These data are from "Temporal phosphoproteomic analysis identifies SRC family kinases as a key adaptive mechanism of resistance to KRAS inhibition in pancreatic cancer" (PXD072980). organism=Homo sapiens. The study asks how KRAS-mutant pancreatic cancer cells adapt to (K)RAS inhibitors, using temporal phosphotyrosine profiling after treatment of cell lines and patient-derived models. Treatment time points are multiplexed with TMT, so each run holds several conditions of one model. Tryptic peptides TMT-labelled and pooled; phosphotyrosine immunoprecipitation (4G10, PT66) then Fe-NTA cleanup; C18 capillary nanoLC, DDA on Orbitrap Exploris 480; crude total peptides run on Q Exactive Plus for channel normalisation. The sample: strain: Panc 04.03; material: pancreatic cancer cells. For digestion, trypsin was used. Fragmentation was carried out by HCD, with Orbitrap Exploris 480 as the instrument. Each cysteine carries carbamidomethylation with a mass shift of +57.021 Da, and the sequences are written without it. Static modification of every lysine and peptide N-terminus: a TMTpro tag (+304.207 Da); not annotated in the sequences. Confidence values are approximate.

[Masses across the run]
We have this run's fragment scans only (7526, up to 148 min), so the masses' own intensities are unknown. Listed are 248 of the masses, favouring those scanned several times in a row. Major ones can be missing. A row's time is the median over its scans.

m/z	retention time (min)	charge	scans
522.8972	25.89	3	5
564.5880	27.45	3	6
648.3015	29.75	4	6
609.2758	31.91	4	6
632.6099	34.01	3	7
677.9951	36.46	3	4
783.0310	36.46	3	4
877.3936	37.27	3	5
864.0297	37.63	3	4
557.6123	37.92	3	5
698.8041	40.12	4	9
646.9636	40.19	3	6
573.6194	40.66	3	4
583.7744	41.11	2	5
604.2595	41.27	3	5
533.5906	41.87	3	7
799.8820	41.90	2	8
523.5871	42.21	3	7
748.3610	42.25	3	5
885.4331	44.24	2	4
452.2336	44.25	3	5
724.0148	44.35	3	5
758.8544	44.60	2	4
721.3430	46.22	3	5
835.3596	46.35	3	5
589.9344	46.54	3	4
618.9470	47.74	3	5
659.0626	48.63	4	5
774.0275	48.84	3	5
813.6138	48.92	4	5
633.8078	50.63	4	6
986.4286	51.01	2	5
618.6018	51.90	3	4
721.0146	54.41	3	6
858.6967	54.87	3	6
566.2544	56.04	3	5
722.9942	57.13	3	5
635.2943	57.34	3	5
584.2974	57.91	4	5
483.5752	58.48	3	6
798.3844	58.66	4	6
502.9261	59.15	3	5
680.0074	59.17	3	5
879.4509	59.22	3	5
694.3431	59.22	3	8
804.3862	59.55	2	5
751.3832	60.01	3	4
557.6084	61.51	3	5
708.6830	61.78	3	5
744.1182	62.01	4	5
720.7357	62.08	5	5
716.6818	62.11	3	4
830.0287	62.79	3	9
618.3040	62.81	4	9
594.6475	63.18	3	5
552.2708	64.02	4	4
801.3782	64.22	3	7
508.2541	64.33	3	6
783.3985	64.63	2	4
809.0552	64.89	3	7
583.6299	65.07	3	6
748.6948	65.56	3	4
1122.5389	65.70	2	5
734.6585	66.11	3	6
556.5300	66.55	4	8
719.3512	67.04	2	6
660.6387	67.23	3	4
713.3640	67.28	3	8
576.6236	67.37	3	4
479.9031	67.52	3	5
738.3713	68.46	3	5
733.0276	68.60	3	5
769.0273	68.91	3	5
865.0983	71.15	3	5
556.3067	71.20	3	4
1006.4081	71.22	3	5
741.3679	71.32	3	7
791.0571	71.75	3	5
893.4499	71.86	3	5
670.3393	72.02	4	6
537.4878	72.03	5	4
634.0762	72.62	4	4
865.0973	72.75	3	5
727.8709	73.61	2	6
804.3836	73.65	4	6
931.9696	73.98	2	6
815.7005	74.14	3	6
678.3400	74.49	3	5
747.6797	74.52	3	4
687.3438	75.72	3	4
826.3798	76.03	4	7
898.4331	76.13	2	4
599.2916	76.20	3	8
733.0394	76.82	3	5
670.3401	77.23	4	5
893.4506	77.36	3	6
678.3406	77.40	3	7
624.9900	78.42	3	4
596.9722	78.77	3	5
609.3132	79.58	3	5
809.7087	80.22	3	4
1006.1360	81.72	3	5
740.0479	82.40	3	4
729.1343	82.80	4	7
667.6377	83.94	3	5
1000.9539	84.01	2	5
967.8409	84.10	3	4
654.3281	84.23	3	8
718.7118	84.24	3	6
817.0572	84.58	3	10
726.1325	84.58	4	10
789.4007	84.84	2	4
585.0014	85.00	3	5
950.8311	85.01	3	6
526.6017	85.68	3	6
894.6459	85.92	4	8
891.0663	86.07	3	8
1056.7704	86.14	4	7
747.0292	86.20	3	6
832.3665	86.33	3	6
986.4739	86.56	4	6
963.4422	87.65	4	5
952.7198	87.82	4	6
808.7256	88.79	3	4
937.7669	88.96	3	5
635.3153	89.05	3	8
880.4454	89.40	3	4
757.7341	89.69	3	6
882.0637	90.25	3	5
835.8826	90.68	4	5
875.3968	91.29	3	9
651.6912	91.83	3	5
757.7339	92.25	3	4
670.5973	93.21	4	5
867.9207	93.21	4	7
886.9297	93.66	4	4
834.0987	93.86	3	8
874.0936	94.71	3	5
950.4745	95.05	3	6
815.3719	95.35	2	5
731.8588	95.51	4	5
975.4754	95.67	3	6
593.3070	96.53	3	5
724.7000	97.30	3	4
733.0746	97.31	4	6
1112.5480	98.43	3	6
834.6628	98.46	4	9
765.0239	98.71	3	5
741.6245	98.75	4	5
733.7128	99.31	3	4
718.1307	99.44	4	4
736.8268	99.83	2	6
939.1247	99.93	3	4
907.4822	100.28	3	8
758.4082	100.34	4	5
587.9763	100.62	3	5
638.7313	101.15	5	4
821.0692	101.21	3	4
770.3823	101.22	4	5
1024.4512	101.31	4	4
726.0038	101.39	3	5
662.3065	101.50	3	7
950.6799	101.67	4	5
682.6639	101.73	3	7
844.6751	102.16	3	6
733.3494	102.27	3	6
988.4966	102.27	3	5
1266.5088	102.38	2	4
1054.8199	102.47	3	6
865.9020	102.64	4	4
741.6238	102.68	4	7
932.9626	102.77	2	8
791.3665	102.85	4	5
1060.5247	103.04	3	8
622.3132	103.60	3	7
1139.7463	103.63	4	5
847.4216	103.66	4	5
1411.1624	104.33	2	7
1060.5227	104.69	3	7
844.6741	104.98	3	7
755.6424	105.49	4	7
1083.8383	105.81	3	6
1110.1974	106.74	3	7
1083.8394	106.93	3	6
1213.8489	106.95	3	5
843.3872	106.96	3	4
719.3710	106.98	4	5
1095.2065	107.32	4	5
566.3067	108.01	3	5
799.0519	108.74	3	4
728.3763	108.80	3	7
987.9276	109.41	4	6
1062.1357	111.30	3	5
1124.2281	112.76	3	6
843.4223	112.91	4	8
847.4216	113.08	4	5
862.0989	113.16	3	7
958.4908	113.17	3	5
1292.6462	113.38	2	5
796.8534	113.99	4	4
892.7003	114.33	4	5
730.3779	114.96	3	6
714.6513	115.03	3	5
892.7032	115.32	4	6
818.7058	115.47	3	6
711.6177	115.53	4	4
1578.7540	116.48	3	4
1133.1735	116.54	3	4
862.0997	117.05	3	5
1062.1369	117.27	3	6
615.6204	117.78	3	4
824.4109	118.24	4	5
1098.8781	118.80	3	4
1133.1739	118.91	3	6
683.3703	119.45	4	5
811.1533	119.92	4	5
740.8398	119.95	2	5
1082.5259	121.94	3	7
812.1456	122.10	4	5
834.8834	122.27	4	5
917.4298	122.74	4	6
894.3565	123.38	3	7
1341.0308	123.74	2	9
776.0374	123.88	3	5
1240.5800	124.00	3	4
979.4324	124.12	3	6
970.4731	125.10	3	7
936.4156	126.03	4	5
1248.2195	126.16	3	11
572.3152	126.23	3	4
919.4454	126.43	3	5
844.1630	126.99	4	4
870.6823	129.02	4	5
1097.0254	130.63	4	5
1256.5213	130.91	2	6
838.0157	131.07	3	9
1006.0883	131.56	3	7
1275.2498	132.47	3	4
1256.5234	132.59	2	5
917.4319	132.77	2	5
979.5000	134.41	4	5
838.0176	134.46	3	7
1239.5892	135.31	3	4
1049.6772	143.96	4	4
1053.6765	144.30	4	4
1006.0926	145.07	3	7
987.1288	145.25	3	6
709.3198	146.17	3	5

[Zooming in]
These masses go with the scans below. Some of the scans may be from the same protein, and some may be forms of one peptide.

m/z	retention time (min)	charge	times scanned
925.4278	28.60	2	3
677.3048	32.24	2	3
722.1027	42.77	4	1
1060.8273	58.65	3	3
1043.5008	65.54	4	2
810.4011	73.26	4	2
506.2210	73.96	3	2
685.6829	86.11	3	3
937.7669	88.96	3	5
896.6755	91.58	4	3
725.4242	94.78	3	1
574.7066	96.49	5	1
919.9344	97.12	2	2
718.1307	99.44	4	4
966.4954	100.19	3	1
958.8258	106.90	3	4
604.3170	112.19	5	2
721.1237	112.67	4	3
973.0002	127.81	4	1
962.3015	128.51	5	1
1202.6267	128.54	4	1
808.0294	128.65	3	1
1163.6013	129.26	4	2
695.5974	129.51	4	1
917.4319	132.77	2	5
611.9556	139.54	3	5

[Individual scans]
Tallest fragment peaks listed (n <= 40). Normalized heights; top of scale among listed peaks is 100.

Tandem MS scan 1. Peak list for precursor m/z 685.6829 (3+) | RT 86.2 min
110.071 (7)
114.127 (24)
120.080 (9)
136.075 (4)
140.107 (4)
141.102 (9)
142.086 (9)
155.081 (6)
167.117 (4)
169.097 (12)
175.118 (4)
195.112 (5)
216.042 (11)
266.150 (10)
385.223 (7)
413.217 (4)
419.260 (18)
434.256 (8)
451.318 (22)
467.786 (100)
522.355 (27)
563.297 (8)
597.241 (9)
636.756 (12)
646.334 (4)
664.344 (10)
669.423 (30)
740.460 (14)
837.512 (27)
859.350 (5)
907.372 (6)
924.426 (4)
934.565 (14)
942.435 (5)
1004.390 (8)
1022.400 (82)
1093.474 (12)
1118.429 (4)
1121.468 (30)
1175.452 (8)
Labelled peaks:
y1	451.318
y2	522.355
y3	669.423
y4	740.460
y5	837.512
y5++	419.260
y6	934.565
y6++	467.786
b1	434.256
b2	563.297
b3	664.344
b4	907.372
b5	1022.400
b6	1121.468
b3-H2O	646.334
b5-H2O	1004.390
a6	1093.474
int PA-CO	141.102
int PP-CO	167.117
int PA	169.097
int PP	195.112
int PPA	266.150
int PPAF	413.217
imm F	120.080
imm Y	136.075
imm Y(ph)	216.042
Match: EETY(ph)DVPPAFAK 0.99

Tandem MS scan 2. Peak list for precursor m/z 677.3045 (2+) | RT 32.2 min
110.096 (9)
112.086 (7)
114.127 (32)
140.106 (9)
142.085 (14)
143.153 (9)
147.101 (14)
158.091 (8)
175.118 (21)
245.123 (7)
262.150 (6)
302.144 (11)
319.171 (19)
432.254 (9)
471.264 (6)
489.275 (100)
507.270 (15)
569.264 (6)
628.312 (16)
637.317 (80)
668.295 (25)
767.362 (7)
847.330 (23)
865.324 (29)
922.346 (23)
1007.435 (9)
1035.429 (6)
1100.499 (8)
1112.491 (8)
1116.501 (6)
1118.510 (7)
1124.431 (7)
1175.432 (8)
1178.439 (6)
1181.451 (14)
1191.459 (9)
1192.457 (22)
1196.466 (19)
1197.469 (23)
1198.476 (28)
Labelled peaks:
y1	175.118
y2	262.150
y3	319.171
y4	432.254
y5	489.275
y7	847.330
b2	507.270
b4	865.324
b5	922.346
b6	1035.429
y1-NH3	158.091
y2-NH3	245.123
y3-NH3	302.144
y5-H2O	471.264
a6	1007.435
precursor-H3PO4++	628.312
precursor-H2O++	668.295
imm R-NH3	112.086
Match: SDY(ph)DGIGSR 0.99

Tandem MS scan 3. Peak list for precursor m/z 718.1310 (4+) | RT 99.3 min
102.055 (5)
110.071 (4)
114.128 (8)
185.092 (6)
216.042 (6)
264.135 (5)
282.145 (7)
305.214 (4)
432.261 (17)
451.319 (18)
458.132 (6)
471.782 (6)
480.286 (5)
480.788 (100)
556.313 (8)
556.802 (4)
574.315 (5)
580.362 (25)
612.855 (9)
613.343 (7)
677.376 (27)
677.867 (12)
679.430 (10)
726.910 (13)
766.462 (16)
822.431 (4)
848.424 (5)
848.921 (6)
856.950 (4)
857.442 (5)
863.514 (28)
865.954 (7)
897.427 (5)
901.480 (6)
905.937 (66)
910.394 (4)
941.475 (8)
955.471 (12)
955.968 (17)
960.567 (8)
Labelled peaks:
y1	451.319
y2	580.362
y3	679.430
y4	766.462
y5	863.514
y5++	432.261
y6	960.567
y6++	480.788
b6	901.480
b8++	556.313
b9++	612.855
b10++	677.376
b11++	726.910
b12++	848.424
b13++	905.937
b14++	955.471
y6-H2O++	471.782
b13-NH3++	897.427
int PS	185.092
int PPS-H2O	264.135
int PPS	282.145
int VY(ph)D	458.132
imm E	102.055
imm Y(ph)	216.042
tag ion	305.214
b12++ isotope	848.921
b14++ isotope	955.968
Match: GPNGRDPLLEVY(ph)DVPPSVEK 0.99

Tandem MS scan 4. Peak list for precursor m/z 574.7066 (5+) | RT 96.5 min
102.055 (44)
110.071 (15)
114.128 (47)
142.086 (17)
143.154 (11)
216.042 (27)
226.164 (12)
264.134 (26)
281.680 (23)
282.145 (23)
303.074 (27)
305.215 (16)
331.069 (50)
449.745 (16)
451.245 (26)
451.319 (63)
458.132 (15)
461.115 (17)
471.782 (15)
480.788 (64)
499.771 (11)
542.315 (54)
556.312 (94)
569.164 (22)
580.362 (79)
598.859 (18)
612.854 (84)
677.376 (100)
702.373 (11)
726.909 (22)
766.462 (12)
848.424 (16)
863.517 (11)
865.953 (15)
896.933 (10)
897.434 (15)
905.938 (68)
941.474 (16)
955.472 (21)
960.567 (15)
The same neutral mass as scan 3, in a different charge state, but 3 min earlier. Shared peaks include scan 3's b13++, b14++, y1, y2, y4, y5, y6 and y6++.
Labelled peaks:
y1	451.319
y1++	226.164
y2	580.362
y4	766.462
y5	863.517
y6	960.567
y6++	480.788
b6++	451.245
b7++	499.771
b8++	556.312
b9++	612.854
b10++	677.376
b11++	726.909
b12++	848.424
b13++	905.938
b14++	955.472
y2-H2O++	281.680
y6-H2O++	471.782
b13-H2O++	896.933
int PPS-H2O	264.134
int PPS	282.145
int VY(ph)D	458.132
imm E	102.055
imm Y(ph)	216.042
tag ion	305.215
b13-H2O++ isotope	897.434
Match: GPNGRDPLLEVY(ph)DVPPSVEK 0.99

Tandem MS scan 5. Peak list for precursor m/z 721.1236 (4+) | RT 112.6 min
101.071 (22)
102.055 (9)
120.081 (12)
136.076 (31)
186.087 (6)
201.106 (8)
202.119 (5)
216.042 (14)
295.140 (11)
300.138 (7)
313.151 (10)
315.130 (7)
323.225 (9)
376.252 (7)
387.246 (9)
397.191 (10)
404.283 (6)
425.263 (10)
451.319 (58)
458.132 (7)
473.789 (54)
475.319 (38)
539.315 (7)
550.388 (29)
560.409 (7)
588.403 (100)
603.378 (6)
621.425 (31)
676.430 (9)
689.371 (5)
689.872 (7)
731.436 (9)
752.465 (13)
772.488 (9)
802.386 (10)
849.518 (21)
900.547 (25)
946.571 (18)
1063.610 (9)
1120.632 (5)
Labelled peaks:
y1	451.319
y2	550.388
y3	621.425
y4	752.465
y5	849.518
y5++	425.263
y6	946.571
y6++	473.789
b2	475.319
b3	588.403
b5	772.488
b6	900.547
b7	1063.610
b8	1120.632
a3	560.409
int GQ	186.087
int PSQ-H2O	295.140
int PMA	300.138
int PSQ	313.151
int GQE	315.130
int PPMA	397.191
int VY(ph)D	458.132
imm Q	101.071
imm E	102.055
imm Y	136.076
imm Y(ph)	216.042
Match: GLLPSQYGQEVY(ph)DTPPMAVK 0.85; else GLLPSQYGQEVYDT(ph)PPMAVK 0.15
The fragments leave the site open.

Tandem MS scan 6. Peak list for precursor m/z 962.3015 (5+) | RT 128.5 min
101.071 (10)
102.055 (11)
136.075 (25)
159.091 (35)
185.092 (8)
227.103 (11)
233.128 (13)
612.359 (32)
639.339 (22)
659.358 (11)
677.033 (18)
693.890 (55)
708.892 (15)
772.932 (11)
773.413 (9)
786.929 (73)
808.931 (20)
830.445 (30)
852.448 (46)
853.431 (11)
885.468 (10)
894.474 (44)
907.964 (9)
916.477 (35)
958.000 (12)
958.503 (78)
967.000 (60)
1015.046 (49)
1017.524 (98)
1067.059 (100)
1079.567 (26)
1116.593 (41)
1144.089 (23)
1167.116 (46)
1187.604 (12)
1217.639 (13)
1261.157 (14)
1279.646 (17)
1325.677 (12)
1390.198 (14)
Labelled peaks:
y12++	659.358
y13++	708.892
y14++	773.413
y15++	808.931
y16++	852.448
y17++	916.477
y18++	967.000
y19++	1017.524
y20++	1067.059
y21++	1116.593
y22++	1167.116
y23++	1217.639
y24++	1261.157
y25++	1325.677
y26++	1390.198
b5++	612.359
b6++	693.890
b7++	786.929
b8++	830.445
b9++	894.474
b10++	958.503
b11++	1015.046
b12++	1079.567
b13++	1144.089
b14++	1187.604
y17-NH3++	907.964
y18-H2O++	958.000
b9-H2O++	885.468
b16-H2O++	1279.646
imm Q	101.071
imm E	102.055
imm Y	136.075
imm W	159.091
Match: EELDKYWSQQIEESTTVVTTQSAEVGAAETTLTELRR 0.99

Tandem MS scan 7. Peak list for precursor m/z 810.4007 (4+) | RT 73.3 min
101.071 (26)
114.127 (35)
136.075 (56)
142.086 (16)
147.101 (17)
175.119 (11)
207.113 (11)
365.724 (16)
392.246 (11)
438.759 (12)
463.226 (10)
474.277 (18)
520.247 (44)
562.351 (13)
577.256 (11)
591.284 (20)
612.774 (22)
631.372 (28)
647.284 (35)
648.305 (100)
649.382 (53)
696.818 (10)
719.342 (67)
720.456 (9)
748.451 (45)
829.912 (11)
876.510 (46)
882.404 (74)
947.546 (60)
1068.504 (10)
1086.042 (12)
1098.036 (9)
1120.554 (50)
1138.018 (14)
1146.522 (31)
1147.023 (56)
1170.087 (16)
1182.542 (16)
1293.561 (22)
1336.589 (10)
Labelled peaks:
y1	175.119
y5	463.226
y6	520.247
y7	591.284
y8	648.305
y9	719.342
y10	882.404
y12	1068.504
y24++	1146.522
b1	392.246
b3	562.351
b4	649.382
b5	748.451
b6	876.510
b7	947.546
b13++	829.912
b19++	1086.042
y24-NH3++	1138.018
b4-H2O	631.372
b20-H2O++	1120.554
b21-H2O++	1170.087
a5	720.456
imm Q	101.071
imm Y	136.075
y24++ isotope	1147.023
Match: SLGSVQAPSY(ph)GARPVSSAASVYAGAGGSGSR 0.90; else SLGSVQAPS(ph)YGARPVSSAASVYAGAGGSGSR 0.05
The fragments leave the site open.

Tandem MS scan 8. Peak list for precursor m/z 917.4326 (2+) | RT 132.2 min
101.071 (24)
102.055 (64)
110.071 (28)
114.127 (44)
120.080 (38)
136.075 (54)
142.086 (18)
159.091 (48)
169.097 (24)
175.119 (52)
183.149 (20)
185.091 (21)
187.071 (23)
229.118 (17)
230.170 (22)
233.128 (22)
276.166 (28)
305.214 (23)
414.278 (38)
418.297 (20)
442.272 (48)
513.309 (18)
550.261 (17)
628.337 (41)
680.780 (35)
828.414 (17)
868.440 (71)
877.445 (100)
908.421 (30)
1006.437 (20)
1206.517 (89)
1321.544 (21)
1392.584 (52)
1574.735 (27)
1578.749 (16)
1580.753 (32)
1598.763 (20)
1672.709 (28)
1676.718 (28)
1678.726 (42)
Labelled peaks:
y1	175.119
y2	276.166
y8	1006.437
y10	1206.517
y11	1321.544
y12	1392.584
b1	442.272
b2	513.309
b3	628.337
b5	828.414
b9++	680.780
b8-H2O++	550.261
a1	414.278
precursor-H3PO4++	868.440
precursor-H2O++	908.421
int AD	187.071
imm E	102.055
imm H	110.071
imm Y	136.075
tag ion	305.214
Match: HADAEMTGY(ph)VVTR 0.99

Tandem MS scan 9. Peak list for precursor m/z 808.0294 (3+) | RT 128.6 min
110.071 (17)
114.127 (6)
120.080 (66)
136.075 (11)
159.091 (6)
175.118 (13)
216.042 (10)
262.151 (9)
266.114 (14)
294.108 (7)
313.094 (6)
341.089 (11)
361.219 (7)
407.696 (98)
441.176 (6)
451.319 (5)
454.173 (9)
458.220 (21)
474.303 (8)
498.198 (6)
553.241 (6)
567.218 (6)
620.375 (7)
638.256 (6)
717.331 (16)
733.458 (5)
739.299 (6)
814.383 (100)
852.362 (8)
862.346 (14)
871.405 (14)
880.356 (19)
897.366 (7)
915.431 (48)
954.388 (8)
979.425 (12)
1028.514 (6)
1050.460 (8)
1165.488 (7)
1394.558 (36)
Labelled peaks: no assignments
Match: unidentified

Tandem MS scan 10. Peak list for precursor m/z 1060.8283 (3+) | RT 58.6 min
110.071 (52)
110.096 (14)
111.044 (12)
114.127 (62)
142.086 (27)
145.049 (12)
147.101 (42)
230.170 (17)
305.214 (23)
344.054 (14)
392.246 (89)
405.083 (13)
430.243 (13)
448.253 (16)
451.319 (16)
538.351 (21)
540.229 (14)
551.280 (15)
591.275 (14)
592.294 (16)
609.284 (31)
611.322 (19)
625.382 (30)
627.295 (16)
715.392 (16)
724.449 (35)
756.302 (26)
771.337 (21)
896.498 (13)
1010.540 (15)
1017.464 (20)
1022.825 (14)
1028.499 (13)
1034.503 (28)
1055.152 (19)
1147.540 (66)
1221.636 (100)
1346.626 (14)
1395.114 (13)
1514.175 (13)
Labelled peaks:
y1	451.319
y2	538.351
y3	625.382
y4	724.449
y6	896.498
y7	1010.540
y9	1221.636
y9++	611.322
y15++	1017.464
y22++	1395.114
b1	392.246
b4	715.392
b8	1147.540
precursor-NH3+++	1055.152
int PPESE	540.229
imm H	110.071
tag ion	305.214
Match: SPPESESEPY(ph)TFSHPNNGDVSSK 0.85

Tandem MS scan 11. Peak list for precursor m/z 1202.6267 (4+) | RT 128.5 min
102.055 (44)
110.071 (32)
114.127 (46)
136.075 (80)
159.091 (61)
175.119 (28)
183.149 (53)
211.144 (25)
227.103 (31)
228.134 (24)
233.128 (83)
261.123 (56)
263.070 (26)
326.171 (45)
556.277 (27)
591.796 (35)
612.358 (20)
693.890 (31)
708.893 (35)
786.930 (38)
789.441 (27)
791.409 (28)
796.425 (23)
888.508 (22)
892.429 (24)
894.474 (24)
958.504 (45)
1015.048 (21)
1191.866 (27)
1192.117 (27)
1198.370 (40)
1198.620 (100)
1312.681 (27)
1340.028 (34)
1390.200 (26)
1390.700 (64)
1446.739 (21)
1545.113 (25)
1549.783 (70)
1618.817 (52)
The same neutral mass as scan 6, at another charge and at about the same time. The peaks in common include that scan's b5++, b6++, b7++, b9++, b10++, b11++, y13++ and y26++.
Labelled peaks:
y1	175.119
y13++	708.893
y26++	1390.200
y27++	1446.739
b4	791.409
b5++	612.358
b6++	693.890
b7++	786.930
b9++	894.474
b10++	958.504
b11++	1015.048
b36+++	1545.113
precursor-NH3++++	1198.370
int VGA	228.134
imm E	102.055
imm Y	136.075
imm W	159.091
precursor-NH3++++ isotope	1198.620
y26++ isotope	1390.700
Match: EELDKYWSQQIEESTTVVTTQSAEVGAAETTLTELRR 0.90

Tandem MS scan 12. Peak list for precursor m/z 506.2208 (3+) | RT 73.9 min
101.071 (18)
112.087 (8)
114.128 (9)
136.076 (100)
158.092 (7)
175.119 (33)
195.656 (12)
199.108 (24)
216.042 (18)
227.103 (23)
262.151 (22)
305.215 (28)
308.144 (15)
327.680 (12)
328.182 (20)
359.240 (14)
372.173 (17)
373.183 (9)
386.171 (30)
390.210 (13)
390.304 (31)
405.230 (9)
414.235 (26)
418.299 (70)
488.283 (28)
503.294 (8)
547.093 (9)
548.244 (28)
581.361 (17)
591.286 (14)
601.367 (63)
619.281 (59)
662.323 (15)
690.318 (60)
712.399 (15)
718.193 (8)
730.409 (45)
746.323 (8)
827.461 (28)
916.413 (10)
Labelled peaks:
y1	175.119
y2	262.151
b1	418.299
b2	581.361
y1-NH3	158.092
a1	390.304
imm R-NH3	112.087
imm Y	136.076
tag ion	305.215
Match: IYGPS(ph)DS(ph)ASR 0.65; else IY(ph)GPSDS(ph)ASR 0.10; else IY(ph)GPS(ph)DSASR 0.10
The fragments leave the site open.

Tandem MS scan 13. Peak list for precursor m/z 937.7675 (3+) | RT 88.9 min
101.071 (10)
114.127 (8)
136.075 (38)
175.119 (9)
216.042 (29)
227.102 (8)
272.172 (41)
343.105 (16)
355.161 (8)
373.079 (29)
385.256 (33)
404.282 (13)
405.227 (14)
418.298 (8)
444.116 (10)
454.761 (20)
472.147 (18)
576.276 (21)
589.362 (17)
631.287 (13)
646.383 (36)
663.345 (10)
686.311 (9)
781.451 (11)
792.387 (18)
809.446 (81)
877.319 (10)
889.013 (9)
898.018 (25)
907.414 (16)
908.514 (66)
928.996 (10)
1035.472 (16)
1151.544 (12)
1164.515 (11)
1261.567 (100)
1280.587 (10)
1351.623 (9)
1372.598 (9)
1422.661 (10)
Labelled peaks:
y1	175.119
y2	272.172
y3	385.256
y5	663.345
y6	792.387
y7	907.414
y8	1035.472
y9	1164.515
y10	1261.567
y10++	631.287
b1	404.282
b3	589.362
b4	646.383
b5	809.446
b6	908.514
b7	1151.544
b8	1280.587
b9	1351.623
b10	1422.661
y11-NH3	1372.598
y11-H2O++	686.311
a5	781.451
int PE	227.102
int VY(ph)	343.105
int QPE	355.161
int Y(ph)E	373.079
int Y(ph)EA	444.116
int VY(ph)E	472.147
imm Q	101.071
imm Y	136.075
imm Y(ph)	216.042
Match: VGQGYVY(ph)EAAQPEQDEYDIPR 0.99

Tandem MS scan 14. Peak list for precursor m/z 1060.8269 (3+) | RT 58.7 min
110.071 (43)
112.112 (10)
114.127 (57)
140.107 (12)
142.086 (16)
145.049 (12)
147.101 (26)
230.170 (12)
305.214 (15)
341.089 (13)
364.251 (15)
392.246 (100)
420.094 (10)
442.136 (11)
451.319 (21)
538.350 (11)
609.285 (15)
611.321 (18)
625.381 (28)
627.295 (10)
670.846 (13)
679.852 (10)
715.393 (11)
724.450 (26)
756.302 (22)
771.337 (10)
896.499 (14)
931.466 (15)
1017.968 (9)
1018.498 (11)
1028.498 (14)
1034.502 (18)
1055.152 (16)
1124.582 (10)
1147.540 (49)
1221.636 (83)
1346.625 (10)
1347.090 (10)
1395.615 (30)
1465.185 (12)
Same precursor as scan 10 and at about the same time. Recurring here: scan 10's b8, y1, y2, y3, y4, y6, y9 and y9++.
Labelled peaks:
y1	451.319
y2	538.350
y3	625.381
y4	724.450
y6	896.499
y8	1124.582
y9	1221.636
y9++	611.321
y10++	679.852
b1	392.246
b4	715.393
b6	931.466
b7	1018.498
b8	1147.540
y10-H2O++	670.846
a1	364.251
precursor-NH3+++	1055.152
int PY(ph)	341.089
int PY(ph)T	442.136
imm H	110.071
tag ion	305.214
Match: SPPESESEPY(ph)TFSHPNNGDVSSK 0.80; else SPPESESEPYT(ph)FSHPNNGDVSSK 0.10; else SPPESESEPYTFS(ph)HPNNGDVSSK 0.05
The fragments leave the site open.

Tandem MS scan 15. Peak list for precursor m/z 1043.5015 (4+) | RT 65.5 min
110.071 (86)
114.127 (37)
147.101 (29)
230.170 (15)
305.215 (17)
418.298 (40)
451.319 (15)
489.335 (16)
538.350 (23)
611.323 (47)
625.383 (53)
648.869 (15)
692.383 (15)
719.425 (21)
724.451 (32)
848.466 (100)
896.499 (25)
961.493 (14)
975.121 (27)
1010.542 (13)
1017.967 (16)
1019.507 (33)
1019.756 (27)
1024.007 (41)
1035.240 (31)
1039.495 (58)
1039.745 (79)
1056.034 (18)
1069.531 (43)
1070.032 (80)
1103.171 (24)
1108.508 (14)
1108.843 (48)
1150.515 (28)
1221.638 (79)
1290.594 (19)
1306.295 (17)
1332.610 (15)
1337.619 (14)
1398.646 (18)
Compared with scan 10, the neutral mass is about 990.51 Da heavier. Recurring here: that scan's y1, y2, y3, y4, y6, y7, y9 and y9++.
Labelled peaks:
y1	451.319
y2	538.350
y3	625.383
y4	724.451
y6	896.499
y7	1010.542
y9	1221.638
y9++	611.323
y27+++	1108.508
b1	418.298
b2	489.335
b4	719.425
b5	848.466
b15++	961.493
b17++	1069.531
imm H	110.071
tag ion	305.215
b17++ isotope	1070.032
y27+++ isotope	1108.843
Match: LATEEPPPRSPPESESEPY(ph)TFSHPNNGDVSSK 0.75; else LATEEPPPRSPPESESEPYT(ph)FSHPNNGDVSSK 0.05; else LATEEPPPRSPPESESEPYTFS(ph)HPNNGDVSSK 0.05
The fragments leave the site open.

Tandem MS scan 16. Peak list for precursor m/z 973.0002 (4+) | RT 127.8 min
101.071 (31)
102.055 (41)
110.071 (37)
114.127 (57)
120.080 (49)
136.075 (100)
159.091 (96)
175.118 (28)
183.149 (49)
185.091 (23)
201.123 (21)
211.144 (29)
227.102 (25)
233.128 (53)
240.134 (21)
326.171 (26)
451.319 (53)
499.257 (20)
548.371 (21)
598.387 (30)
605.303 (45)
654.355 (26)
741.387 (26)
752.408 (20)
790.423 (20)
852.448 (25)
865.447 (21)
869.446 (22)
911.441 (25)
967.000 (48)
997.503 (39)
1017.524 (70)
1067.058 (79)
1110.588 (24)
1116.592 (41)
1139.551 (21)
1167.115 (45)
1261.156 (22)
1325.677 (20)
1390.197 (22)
Against scan 6, this peptide measures about 918.50 Da lighter. Shared peaks include that scan's y18++, y19++, y20++, y21++, y22++, y24++, y25++ and y26++.
Labelled peaks:
y1	175.118
y16++	852.448
y18++	967.000
y19++	1017.524
y20++	1067.058
y21++	1116.592
y22++	1167.115
y24++	1261.156
y25++	1325.677
y26++	1390.197
b2	654.355
b3	741.387
b4	869.446
b5	997.503
b6	1110.588
int TV	201.123
imm Q	101.071
imm E	102.055
imm Y	136.075
imm W	159.091
Match: YWSQQIEESTTVVTTQSAEVGAAETTLTELRR 0.90

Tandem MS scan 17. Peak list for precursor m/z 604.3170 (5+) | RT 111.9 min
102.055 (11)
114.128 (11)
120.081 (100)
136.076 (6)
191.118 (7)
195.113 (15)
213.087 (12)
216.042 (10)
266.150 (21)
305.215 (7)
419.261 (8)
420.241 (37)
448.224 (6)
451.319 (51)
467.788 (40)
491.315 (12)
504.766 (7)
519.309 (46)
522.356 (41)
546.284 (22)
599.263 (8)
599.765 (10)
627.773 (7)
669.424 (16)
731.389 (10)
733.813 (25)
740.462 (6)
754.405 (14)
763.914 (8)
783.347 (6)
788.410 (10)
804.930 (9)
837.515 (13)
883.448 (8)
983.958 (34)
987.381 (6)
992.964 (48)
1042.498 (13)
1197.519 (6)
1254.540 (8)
Relative to scan 1, the neutral mass is about 962.52 Da heavier. Recurring here: scan 1's y1, y2, y3, y4, y5, y5++ and y6++.
Labelled peaks:
y1	451.319
y2	522.356
y3	669.424
y4	740.462
y5	837.515
y5++	419.261
y6++	467.788
b1	420.241
b2	519.309
b4	731.389
b5	788.410
b14++	992.964
b15++	1042.498
b11-H2O++	754.405
b12-H2O++	804.930
b14-H2O++	983.958
a2	491.315
int PP	195.113
int PD	213.087
int PPA	266.150
imm E	102.055
imm F	120.081
imm Y	136.076
imm Y(ph)	216.042
tag ion	305.215
Match: DVPDGPLLREETY(ph)DVPPAFAK 0.90; else DVPDGPLLREET(ph)YDVPPAFAK 0.05
The fragments leave the site open.

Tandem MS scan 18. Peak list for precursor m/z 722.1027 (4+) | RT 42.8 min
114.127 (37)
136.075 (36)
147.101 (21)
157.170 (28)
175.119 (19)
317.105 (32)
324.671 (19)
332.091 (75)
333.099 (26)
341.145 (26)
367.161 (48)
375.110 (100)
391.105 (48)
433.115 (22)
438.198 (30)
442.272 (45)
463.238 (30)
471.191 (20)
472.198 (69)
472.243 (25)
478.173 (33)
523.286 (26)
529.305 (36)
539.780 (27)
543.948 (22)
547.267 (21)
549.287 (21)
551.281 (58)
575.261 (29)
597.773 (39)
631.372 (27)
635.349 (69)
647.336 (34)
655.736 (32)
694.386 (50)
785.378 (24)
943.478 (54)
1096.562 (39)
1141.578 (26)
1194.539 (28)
Labelled peaks:
y1	175.119
y5	647.336
y10	1194.539
y10++	597.773
b1	442.272
b2	529.305
b6	943.478
b6++	472.243
b8	1141.578
y10-H3PO4	1096.562
b6-H2O++	463.238
int PGDA	341.145
int PPGD	367.161
int PPGDA	438.198
int PPGDAL	551.281
Match: HSPTSEPTPPGDALPPVSS(ph)PHTHR 0.70; else HSPTSEPTPPGDALPPVS(ph)SPHTHR 0.20
The fragments leave the site open.

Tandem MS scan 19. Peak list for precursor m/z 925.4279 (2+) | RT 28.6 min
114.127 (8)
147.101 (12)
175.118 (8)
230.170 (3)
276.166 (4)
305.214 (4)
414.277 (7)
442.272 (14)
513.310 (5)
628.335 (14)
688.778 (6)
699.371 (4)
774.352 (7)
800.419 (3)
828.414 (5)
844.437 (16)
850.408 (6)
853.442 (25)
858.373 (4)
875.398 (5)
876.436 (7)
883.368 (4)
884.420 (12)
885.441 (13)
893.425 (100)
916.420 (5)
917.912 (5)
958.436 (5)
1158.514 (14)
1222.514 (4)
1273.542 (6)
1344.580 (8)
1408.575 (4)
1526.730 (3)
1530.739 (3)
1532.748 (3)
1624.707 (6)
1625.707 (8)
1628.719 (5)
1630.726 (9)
Relative to scan 8, the neutral mass is about 15.99 Da heavier. Recurring here: that scan's b1, b2, b3, b5, y1 and y2. Shifted by that mass, divided by the ion's charge: scan 8's b9++ to 688.778, y10 to 1222.514, y12 to 1408.575.
Labelled peaks:
y1	175.118
y2	276.166
y6	774.352
y7	875.398
y10	1222.514
y12	1408.575
b1	442.272
b2	513.310
b3	628.335
b4	699.371
b5	828.414
b9++	688.778
y7-NH3	858.373
y8-CH4SO	958.436
y10-CH4SO	1158.514
y11-CH4SO	1273.542
y12-CH4SO	1344.580
a1	414.277
a5	800.419
precursor-H3PO4++	876.436
precursor-CH4SO++	893.425
precursor-H2O++	916.420
tag ion	305.214
Match: HADAEM(ox)TGY(ph)VVTR 0.99

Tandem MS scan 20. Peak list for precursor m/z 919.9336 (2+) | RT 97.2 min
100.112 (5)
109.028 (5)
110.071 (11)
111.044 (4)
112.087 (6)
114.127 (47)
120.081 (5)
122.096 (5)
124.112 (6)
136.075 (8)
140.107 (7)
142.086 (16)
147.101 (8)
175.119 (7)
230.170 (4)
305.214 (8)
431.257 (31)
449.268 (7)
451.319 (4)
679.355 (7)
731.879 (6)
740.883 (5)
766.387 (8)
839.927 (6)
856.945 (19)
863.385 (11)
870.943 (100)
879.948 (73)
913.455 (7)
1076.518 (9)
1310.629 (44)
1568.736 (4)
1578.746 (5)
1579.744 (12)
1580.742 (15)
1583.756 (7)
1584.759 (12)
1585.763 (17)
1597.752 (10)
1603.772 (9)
Labelled peaks:
y5	679.355
y6	766.387
y7	913.455
y8	1076.518
y10	1310.629
b2-H3PO4	431.257
b10-H3PO4++	731.879
precursor-H3PO4++	870.943
imm H	110.071
imm R-NH3	112.087
imm F	120.081
imm Y	136.075
tag ion	305.214
Match: GS(ph)PHYFSPFRPY 0.99

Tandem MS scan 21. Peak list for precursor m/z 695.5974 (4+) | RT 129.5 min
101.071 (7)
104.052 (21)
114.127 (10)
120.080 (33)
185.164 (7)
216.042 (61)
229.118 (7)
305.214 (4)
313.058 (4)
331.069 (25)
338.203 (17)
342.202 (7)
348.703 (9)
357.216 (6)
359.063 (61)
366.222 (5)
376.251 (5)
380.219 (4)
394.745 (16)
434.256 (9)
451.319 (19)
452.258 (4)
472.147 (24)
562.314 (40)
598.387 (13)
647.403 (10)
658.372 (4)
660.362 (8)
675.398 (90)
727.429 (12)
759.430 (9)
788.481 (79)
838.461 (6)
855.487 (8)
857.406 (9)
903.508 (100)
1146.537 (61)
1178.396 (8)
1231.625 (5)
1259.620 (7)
Labelled peaks:
y1	451.319
y2	598.387
y3	727.429
y4	855.487
b1	376.251
b5	857.406
y4-NH3	838.461
b4-H3PO4	660.362
b5-H3PO4	759.430
imm Q	101.071
imm M	104.052
imm F	120.080
tag ion	305.214
Match: ATS(ph)NVFAMFDQSQIQEFK 0.50; else AT(ph)SNVFAMFDQSQIQEFK 0.40
The fragments leave the site open.

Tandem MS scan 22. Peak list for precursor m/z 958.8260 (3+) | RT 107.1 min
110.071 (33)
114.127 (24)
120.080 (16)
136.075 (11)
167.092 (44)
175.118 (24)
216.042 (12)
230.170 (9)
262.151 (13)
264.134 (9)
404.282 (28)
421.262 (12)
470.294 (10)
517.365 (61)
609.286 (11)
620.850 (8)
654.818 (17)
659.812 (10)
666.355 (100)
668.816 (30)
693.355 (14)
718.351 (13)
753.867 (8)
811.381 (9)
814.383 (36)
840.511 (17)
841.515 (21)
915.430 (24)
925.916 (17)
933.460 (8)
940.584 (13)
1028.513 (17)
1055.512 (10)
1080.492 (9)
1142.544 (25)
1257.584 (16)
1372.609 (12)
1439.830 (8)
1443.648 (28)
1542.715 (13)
Labelled peaks:
y1	175.118
y6	666.355
b1	404.282
b2	517.365
b5	840.511
y11-H2O++	609.286
imm Y	136.075
imm Y(ph)	216.042
Match: VLPPEVADGGVVDSGVY(ph)AVPPPAER 0.60

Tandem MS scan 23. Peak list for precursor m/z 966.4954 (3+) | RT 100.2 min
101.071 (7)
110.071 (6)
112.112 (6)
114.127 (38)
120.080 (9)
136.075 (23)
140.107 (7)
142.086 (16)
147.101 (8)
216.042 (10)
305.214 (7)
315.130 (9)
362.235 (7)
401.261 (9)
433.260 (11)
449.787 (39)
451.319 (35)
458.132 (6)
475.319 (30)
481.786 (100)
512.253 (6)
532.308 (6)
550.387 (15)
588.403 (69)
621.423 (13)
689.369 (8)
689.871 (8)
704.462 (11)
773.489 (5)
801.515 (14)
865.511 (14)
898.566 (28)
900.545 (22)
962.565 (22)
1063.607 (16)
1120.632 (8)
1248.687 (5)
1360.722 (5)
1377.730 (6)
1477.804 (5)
Against scan 5, this peptide measures about 16.00 Da heavier. Shared peaks include that scan's b2, b3, b6, b7, b8, y1, y2 and y3. Shifted by that mass, divided by the ion's charge: that scan's y5 to 865.511, y5++ to 433.260, y6 to 962.565, y6++ to 481.786.
Labelled peaks:
y1	451.319
y2	550.387
y3	621.423
y5	865.511
y5++	433.260
y6	962.565
y6++	481.786
b1	362.235
b2	475.319
b3	588.403
b6	900.545
b7	1063.607
b8	1120.632
b9	1248.687
b10	1377.730
y4-CH4SO	704.462
y5-CH4SO	801.515
y5-CH4SO++	401.261
y6-CH4SO	898.566
y6-CH4SO++	449.787
int GQE	315.130
int PPM(ox)AV	512.253
imm Q	101.071
imm Y	136.075
tag ion	305.214
Match: GLLPSQYGQEVYDT(ph)PPM(ox)AVK 0.85; else GLLPSQYGQEVY(ph)DTPPM(ox)AVK 0.15
The fragments leave the site open.

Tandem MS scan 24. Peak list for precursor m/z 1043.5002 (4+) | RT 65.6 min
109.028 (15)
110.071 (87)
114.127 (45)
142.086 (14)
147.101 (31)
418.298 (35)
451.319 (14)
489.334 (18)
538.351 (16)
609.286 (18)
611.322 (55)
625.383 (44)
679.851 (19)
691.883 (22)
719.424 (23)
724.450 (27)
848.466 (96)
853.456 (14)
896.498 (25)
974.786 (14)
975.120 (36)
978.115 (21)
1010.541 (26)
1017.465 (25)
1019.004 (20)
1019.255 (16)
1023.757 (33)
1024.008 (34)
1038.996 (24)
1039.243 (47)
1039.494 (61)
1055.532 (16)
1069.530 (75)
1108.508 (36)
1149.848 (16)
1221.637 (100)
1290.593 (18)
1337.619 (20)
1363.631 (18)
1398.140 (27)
Relative to scan 10, the neutral mass is about 990.51 Da heavier. Recurring here: that scan's y2, y3, y4, y6, y7, y9, y9++ and y15++.
Labelled peaks:
y1	451.319
y2	538.351
y3	625.383
y4	724.450
y6	896.498
y7	1010.541
y9	1221.637
y9++	611.322
y10++	679.851
y15++	1017.465
y27+++	1108.508
b1	418.298
b2	489.334
b4	719.424
b5	848.466
b10++	691.883
b13++	853.456
b17++	1069.530
b21++	1363.631
b28+++	1149.848
b22-H2O++	1398.140
precursor-H3PO4++++	1019.004
precursor-H2O++++	1038.996
precursor-NH3++++	1039.243
imm H	110.071
precursor-H3PO4++++ isotope	1019.255
precursor-NH3++++ isotope	1039.494
Match: LATEEPPPRSPPESESEPY(ph)TFSHPNNGDVSSK 0.95

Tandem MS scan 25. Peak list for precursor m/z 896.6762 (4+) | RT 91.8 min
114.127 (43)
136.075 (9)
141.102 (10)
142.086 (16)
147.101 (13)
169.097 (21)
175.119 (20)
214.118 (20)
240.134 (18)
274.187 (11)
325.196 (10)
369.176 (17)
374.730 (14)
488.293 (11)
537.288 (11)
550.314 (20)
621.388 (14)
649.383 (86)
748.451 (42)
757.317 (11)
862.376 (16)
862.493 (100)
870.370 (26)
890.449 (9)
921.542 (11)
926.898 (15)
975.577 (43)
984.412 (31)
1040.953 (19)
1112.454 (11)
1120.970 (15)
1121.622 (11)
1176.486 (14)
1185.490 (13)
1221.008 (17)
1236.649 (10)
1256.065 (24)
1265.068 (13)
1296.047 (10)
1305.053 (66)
Labelled peaks:
y1	175.119
y5	921.542
y7	1121.622
y8	1236.649
y11++	862.376
y12++	926.898
y13++	984.412
y14++	1040.953
y15++	1120.970
y16++	1185.490
y17++	1221.008
y19++	1305.053
y19+++	870.370
b3	550.314
b4	649.383
b5	748.451
b6	862.493
b7	975.577
y15-NH3++	1112.454
y16-H2O++	1176.486
y19-H2O++	1296.047
a4	621.388
int PA-CO	141.102
int PA	169.097
int VN	214.118
int PAA	240.134
int PAAE	369.176
imm Y	136.075
Match: STGVVNIPAAECLDEY(ph)EDDEAGQKER 0.99

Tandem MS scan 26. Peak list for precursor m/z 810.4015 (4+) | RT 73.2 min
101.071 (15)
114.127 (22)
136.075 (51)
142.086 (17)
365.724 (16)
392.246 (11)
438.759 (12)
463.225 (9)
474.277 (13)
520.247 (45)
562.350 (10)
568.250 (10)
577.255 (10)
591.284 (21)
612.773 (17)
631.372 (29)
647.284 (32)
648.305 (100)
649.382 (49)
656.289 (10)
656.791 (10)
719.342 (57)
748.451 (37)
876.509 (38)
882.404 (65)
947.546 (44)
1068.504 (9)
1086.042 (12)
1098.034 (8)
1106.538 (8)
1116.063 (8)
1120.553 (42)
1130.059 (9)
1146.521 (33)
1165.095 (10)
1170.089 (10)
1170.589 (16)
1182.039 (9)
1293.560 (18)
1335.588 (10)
Same precursor as scan 7 and at about the same time. Recurring here: that scan's y5, y6, y7, y8, y9, y10, y12 and y24++.
Labelled peaks:
y5	463.225
y6	520.247
y7	591.284
y8	648.305
y9	719.342
y10	882.404
y12	1068.504
y24++	1146.521
y25++	1182.039
b1	392.246
b3	562.350
b4	649.382
b5	748.451
b6	876.509
b7	947.546
b19++	1086.042
b4-H2O	631.372
b20-H2O++	1120.553
b21-H2O++	1170.089
b21-NH3++	1170.589
imm Q	101.071
imm Y	136.075
Match: SLGSVQAPSY(ph)GARPVSSAASVYAGAGGSGSR 0.75; else SLGSVQAPS(ph)YGARPVSSAASVYAGAGGSGSR 0.05
The fragments leave the site open.

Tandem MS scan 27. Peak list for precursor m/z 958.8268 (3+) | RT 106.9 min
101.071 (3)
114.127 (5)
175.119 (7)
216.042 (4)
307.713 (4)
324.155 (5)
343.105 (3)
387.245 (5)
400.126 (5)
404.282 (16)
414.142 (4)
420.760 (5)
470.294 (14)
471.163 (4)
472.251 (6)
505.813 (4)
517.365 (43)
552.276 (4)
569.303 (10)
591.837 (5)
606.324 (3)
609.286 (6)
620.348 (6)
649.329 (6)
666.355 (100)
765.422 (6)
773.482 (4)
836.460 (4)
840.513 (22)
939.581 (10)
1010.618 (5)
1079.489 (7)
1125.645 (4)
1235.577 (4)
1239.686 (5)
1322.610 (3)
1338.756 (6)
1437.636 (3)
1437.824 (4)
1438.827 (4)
Labelled peaks:
y1	175.119
y4	472.251
y5	569.303
y6	666.355
y7	765.422
y8	836.460
y9	1079.489
y11	1235.577
y12	1322.610
y13	1437.636
b1	404.282
b2	517.365
b5	840.513
b6	939.581
b7	1010.618
b8	1125.645
b10	1239.686
b11	1338.756
b12	1437.824
y5-NH3	552.276
y6-NH3	649.329
y11-H2O++	609.286
int PPE	324.155
int VY(ph)	343.105
int GVY(ph)	400.126
int VY(ph)A	414.142
int GVY(ph)A	471.163
imm Y(ph)	216.042
b12 isotope	1438.827
Match: VLPPEVADGGVVDSGVY(ph)AVPPPAER 0.99

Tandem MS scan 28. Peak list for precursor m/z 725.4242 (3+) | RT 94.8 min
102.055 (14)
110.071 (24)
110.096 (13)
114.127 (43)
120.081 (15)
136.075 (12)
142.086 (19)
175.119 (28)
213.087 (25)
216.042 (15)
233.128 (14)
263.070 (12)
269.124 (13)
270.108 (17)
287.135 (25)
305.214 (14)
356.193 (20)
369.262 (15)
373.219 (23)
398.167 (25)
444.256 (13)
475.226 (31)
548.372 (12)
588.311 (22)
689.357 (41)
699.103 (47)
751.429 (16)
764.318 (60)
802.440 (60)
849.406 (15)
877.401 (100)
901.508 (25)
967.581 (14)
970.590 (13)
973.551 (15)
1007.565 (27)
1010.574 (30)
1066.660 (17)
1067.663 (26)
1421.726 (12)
Labelled peaks:
y1	175.119
y3	373.219
y4	444.256
y10	1066.660
b1++	369.262
y3-NH3	356.193
imm Y	136.075
imm Y(ph)	216.042
tag ion	305.214
Match: KQY(ph)PISLVLAPTR 0.90

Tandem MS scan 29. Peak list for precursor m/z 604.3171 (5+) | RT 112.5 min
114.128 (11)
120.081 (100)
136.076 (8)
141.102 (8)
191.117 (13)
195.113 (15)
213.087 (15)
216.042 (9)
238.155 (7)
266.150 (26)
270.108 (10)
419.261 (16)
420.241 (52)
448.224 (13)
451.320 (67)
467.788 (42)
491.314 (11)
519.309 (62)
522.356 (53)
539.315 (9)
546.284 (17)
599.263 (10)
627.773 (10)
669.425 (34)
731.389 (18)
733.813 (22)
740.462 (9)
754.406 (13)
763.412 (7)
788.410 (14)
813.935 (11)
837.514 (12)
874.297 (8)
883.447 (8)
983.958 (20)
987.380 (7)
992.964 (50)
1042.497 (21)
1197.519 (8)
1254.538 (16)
Same precursor as scan 17. Recurring here: scan 17's b15++, y1, y2, y3, y4, y5, y5++ and y6++.
Labelled peaks:
y1	451.320
y2	522.356
y3	669.425
y4	740.462
y5	837.514
y5++	419.261
y6++	467.788
b1	420.241
b2	519.309
b4	731.389
b5	788.410
b11++	763.412
b12++	813.935
b14++	992.964
b15++	1042.497
b11-H2O++	754.406
b14-H2O++	983.958
a2	491.314
int PP	195.113
int PD	213.087
int PPA	266.150
int PDG	270.108
imm F	120.081
imm Y	136.076
imm Y(ph)	216.042
Match: DVPDGPLLREETY(ph)DVPPAFAK 0.99

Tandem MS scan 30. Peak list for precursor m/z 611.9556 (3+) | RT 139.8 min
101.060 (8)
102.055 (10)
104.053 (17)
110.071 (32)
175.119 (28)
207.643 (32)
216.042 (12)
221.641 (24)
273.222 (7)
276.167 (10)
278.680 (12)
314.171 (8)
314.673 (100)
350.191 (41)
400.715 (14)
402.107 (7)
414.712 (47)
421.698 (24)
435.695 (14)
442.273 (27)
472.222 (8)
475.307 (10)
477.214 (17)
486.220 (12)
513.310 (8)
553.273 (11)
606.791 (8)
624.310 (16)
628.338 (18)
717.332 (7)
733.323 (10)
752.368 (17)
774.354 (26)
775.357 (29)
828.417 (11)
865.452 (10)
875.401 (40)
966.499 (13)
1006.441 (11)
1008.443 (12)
Same neutral mass as scan 8, in a different charge state, but 8 min later. Shared peaks include that scan's b1, b2, b3, b5, y1, y2 and y8.
Labelled peaks:
y1	175.119
y2	276.167
y5	717.332
y6	774.354
y7	875.401
y8	1006.441
b1	442.273
b1++	221.641
b2	513.310
b3	628.338
b3++	314.673
b4++	350.191
b5	828.417
b5++	414.712
int TGY(ph)	402.107
imm E	102.055
imm M	104.053
imm H	110.071
imm Y(ph)	216.042
Match: HADAEMTGY(ph)VVTR 0.99

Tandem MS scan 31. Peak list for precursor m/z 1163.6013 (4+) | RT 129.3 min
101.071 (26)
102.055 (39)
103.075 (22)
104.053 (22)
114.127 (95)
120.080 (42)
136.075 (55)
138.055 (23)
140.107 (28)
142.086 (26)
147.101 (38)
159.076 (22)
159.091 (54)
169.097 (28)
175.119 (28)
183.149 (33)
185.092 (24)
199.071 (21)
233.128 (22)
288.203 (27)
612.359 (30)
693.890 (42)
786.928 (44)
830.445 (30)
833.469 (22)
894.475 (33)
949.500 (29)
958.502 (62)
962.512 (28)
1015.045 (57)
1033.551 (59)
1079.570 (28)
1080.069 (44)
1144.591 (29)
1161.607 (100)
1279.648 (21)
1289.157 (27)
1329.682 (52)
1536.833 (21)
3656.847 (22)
Relative to scan 6, the neutral mass is about 156.10 Da lighter. The peaks in common include scan 6's b5++, b6++, b7++, b8++, b9++, b10++, b11++ and b12++.
Labelled peaks:
y1	175.119
y2	288.203
y7	833.469
y8	962.512
y9	1033.551
y11	1161.607
b5++	612.359
b6++	693.890
b7++	786.928
b8++	830.445
b9++	894.475
b10++	958.502
b11++	1015.045
b12++	1079.570
y11-NH3	1144.591
y21-H2O++	1080.069
b10-H2O++	949.500
b16-H2O++	1279.648
b17-NH3++	1329.682
int SA	159.076
imm Q	101.071
imm E	102.055
imm Y	136.075
imm W	159.091
Match: EELDKYWSQQIEESTTVVTTQSAEVGAAETTLTELR 0.90

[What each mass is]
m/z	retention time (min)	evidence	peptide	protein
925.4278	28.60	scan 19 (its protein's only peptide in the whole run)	HADAEM(ox)TGY(ph)VVTR	MAPK13 (rests on one peptide)
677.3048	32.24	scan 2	SDY(ph)DGIGSR	DDX3X
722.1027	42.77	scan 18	HSPTSEPTPPGDALPPVSS(ph)PHTHR (site uncertain)	EPS8L2
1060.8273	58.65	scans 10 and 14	SPPESESEPY(ph)TFSHPNNGDVSSK	CDCP1
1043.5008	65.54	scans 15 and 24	LATEEPPPRSPPESESEPY(ph)TFSHPNNGDVSSK	CDCP1
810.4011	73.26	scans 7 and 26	SLGSVQAPSY(ph)GARPVSSAASVYAGAGGSGSR (site uncertain)	KRT18 (or a close relative)
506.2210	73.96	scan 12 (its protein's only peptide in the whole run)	IYGPS(ph)DS(ph)ASR (site uncertain)	PLXDC2 (rests on one peptide)
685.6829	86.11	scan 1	EETY(ph)DVPPAFAK	BCAR1
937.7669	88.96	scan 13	VGQGYVY(ph)EAAQPEQDEYDIPR	BCAR1
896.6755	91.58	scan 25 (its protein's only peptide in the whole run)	STGVVNIPAAECLDEY(ph)EDDEAGQKER	PAWR (rests on one peptide)
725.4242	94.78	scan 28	KQY(ph)PISLVLAPTR	DDX3X (or a close relative)
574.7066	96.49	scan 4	GPNGRDPLLEVY(ph)DVPPSVEK	BCAR1
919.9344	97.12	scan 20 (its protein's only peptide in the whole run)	GS(ph)PHYFSPFRPY	SRSF9 (rests on one peptide)
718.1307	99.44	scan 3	GPNGRDPLLEVY(ph)DVPPSVEK	BCAR1
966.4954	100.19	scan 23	GLLPSQYGQEVYDT(ph)PPM(ox)AVK (site uncertain)	BCAR1
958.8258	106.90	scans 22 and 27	VLPPEVADGGVVDSGVY(ph)AVPPPAER	BCAR1
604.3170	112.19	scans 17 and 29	DVPDGPLLREETY(ph)DVPPAFAK	BCAR1
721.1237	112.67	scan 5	GLLPSQYGQEVY(ph)DTPPMAVK (site uncertain)	BCAR1
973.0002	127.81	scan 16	YWSQQIEESTTVVTTQSAEVGAAETTLTELRR	KRT18 (or a close relative)
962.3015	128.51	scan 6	EELDKYWSQQIEESTTVVTTQSAEVGAAETTLTELRR	KRT18 (or a close relative)
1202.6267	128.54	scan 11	EELDKYWSQQIEESTTVVTTQSAEVGAAETTLTELRR	KRT18 (or a close relative)
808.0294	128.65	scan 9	unknown	-
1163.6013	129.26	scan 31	EELDKYWSQQIEESTTVVTTQSAEVGAAETTLTELR	KRT18 (or a close relative)
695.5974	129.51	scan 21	ATS(ph)NVFAMFDQSQIQEFK (site uncertain)	MYL12A (or a close relative)
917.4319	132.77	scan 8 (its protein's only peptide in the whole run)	HADAEMTGY(ph)VVTR	MAPK13 (rests on one peptide)
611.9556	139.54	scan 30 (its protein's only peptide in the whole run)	HADAEMTGY(ph)VVTR	MAPK13 (rests on one peptide)

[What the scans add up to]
- Scans 1, 3, 4, 5, 13, 17, 23, 27 and 29: 6 peptides of Breast cancer anti-estrogen resistance protein 1 (BCAR1, P56945). These scans cover residues 218-238, 256-295, 315-335 and 394-418 of its 870 residues. Scan 22 may belong here too.
- Scans 2 and 28: 2 peptides of ATP-dependent RNA helicase DDX3X (DDX3X, O00571). These scans cover residues 102-110 and 264-276 of its 662 residues. 1 of the peptides could also come from a close relative.
- Scans 6, 7, 11, 16 and 31: 4 peptides of Keratin, type I cytoskeletal 18 (KRT18, P05783). These scans cover residues 15-45 and 265-301 of its 430 residues. Scan 26 may belong here too.
- Scans 10, 14, 15 and 24: 2 peptides of CUB domain-containing protein 1 (CDCP1, Q9H5V8). These scans cover residues 788-819 of its 836 residues.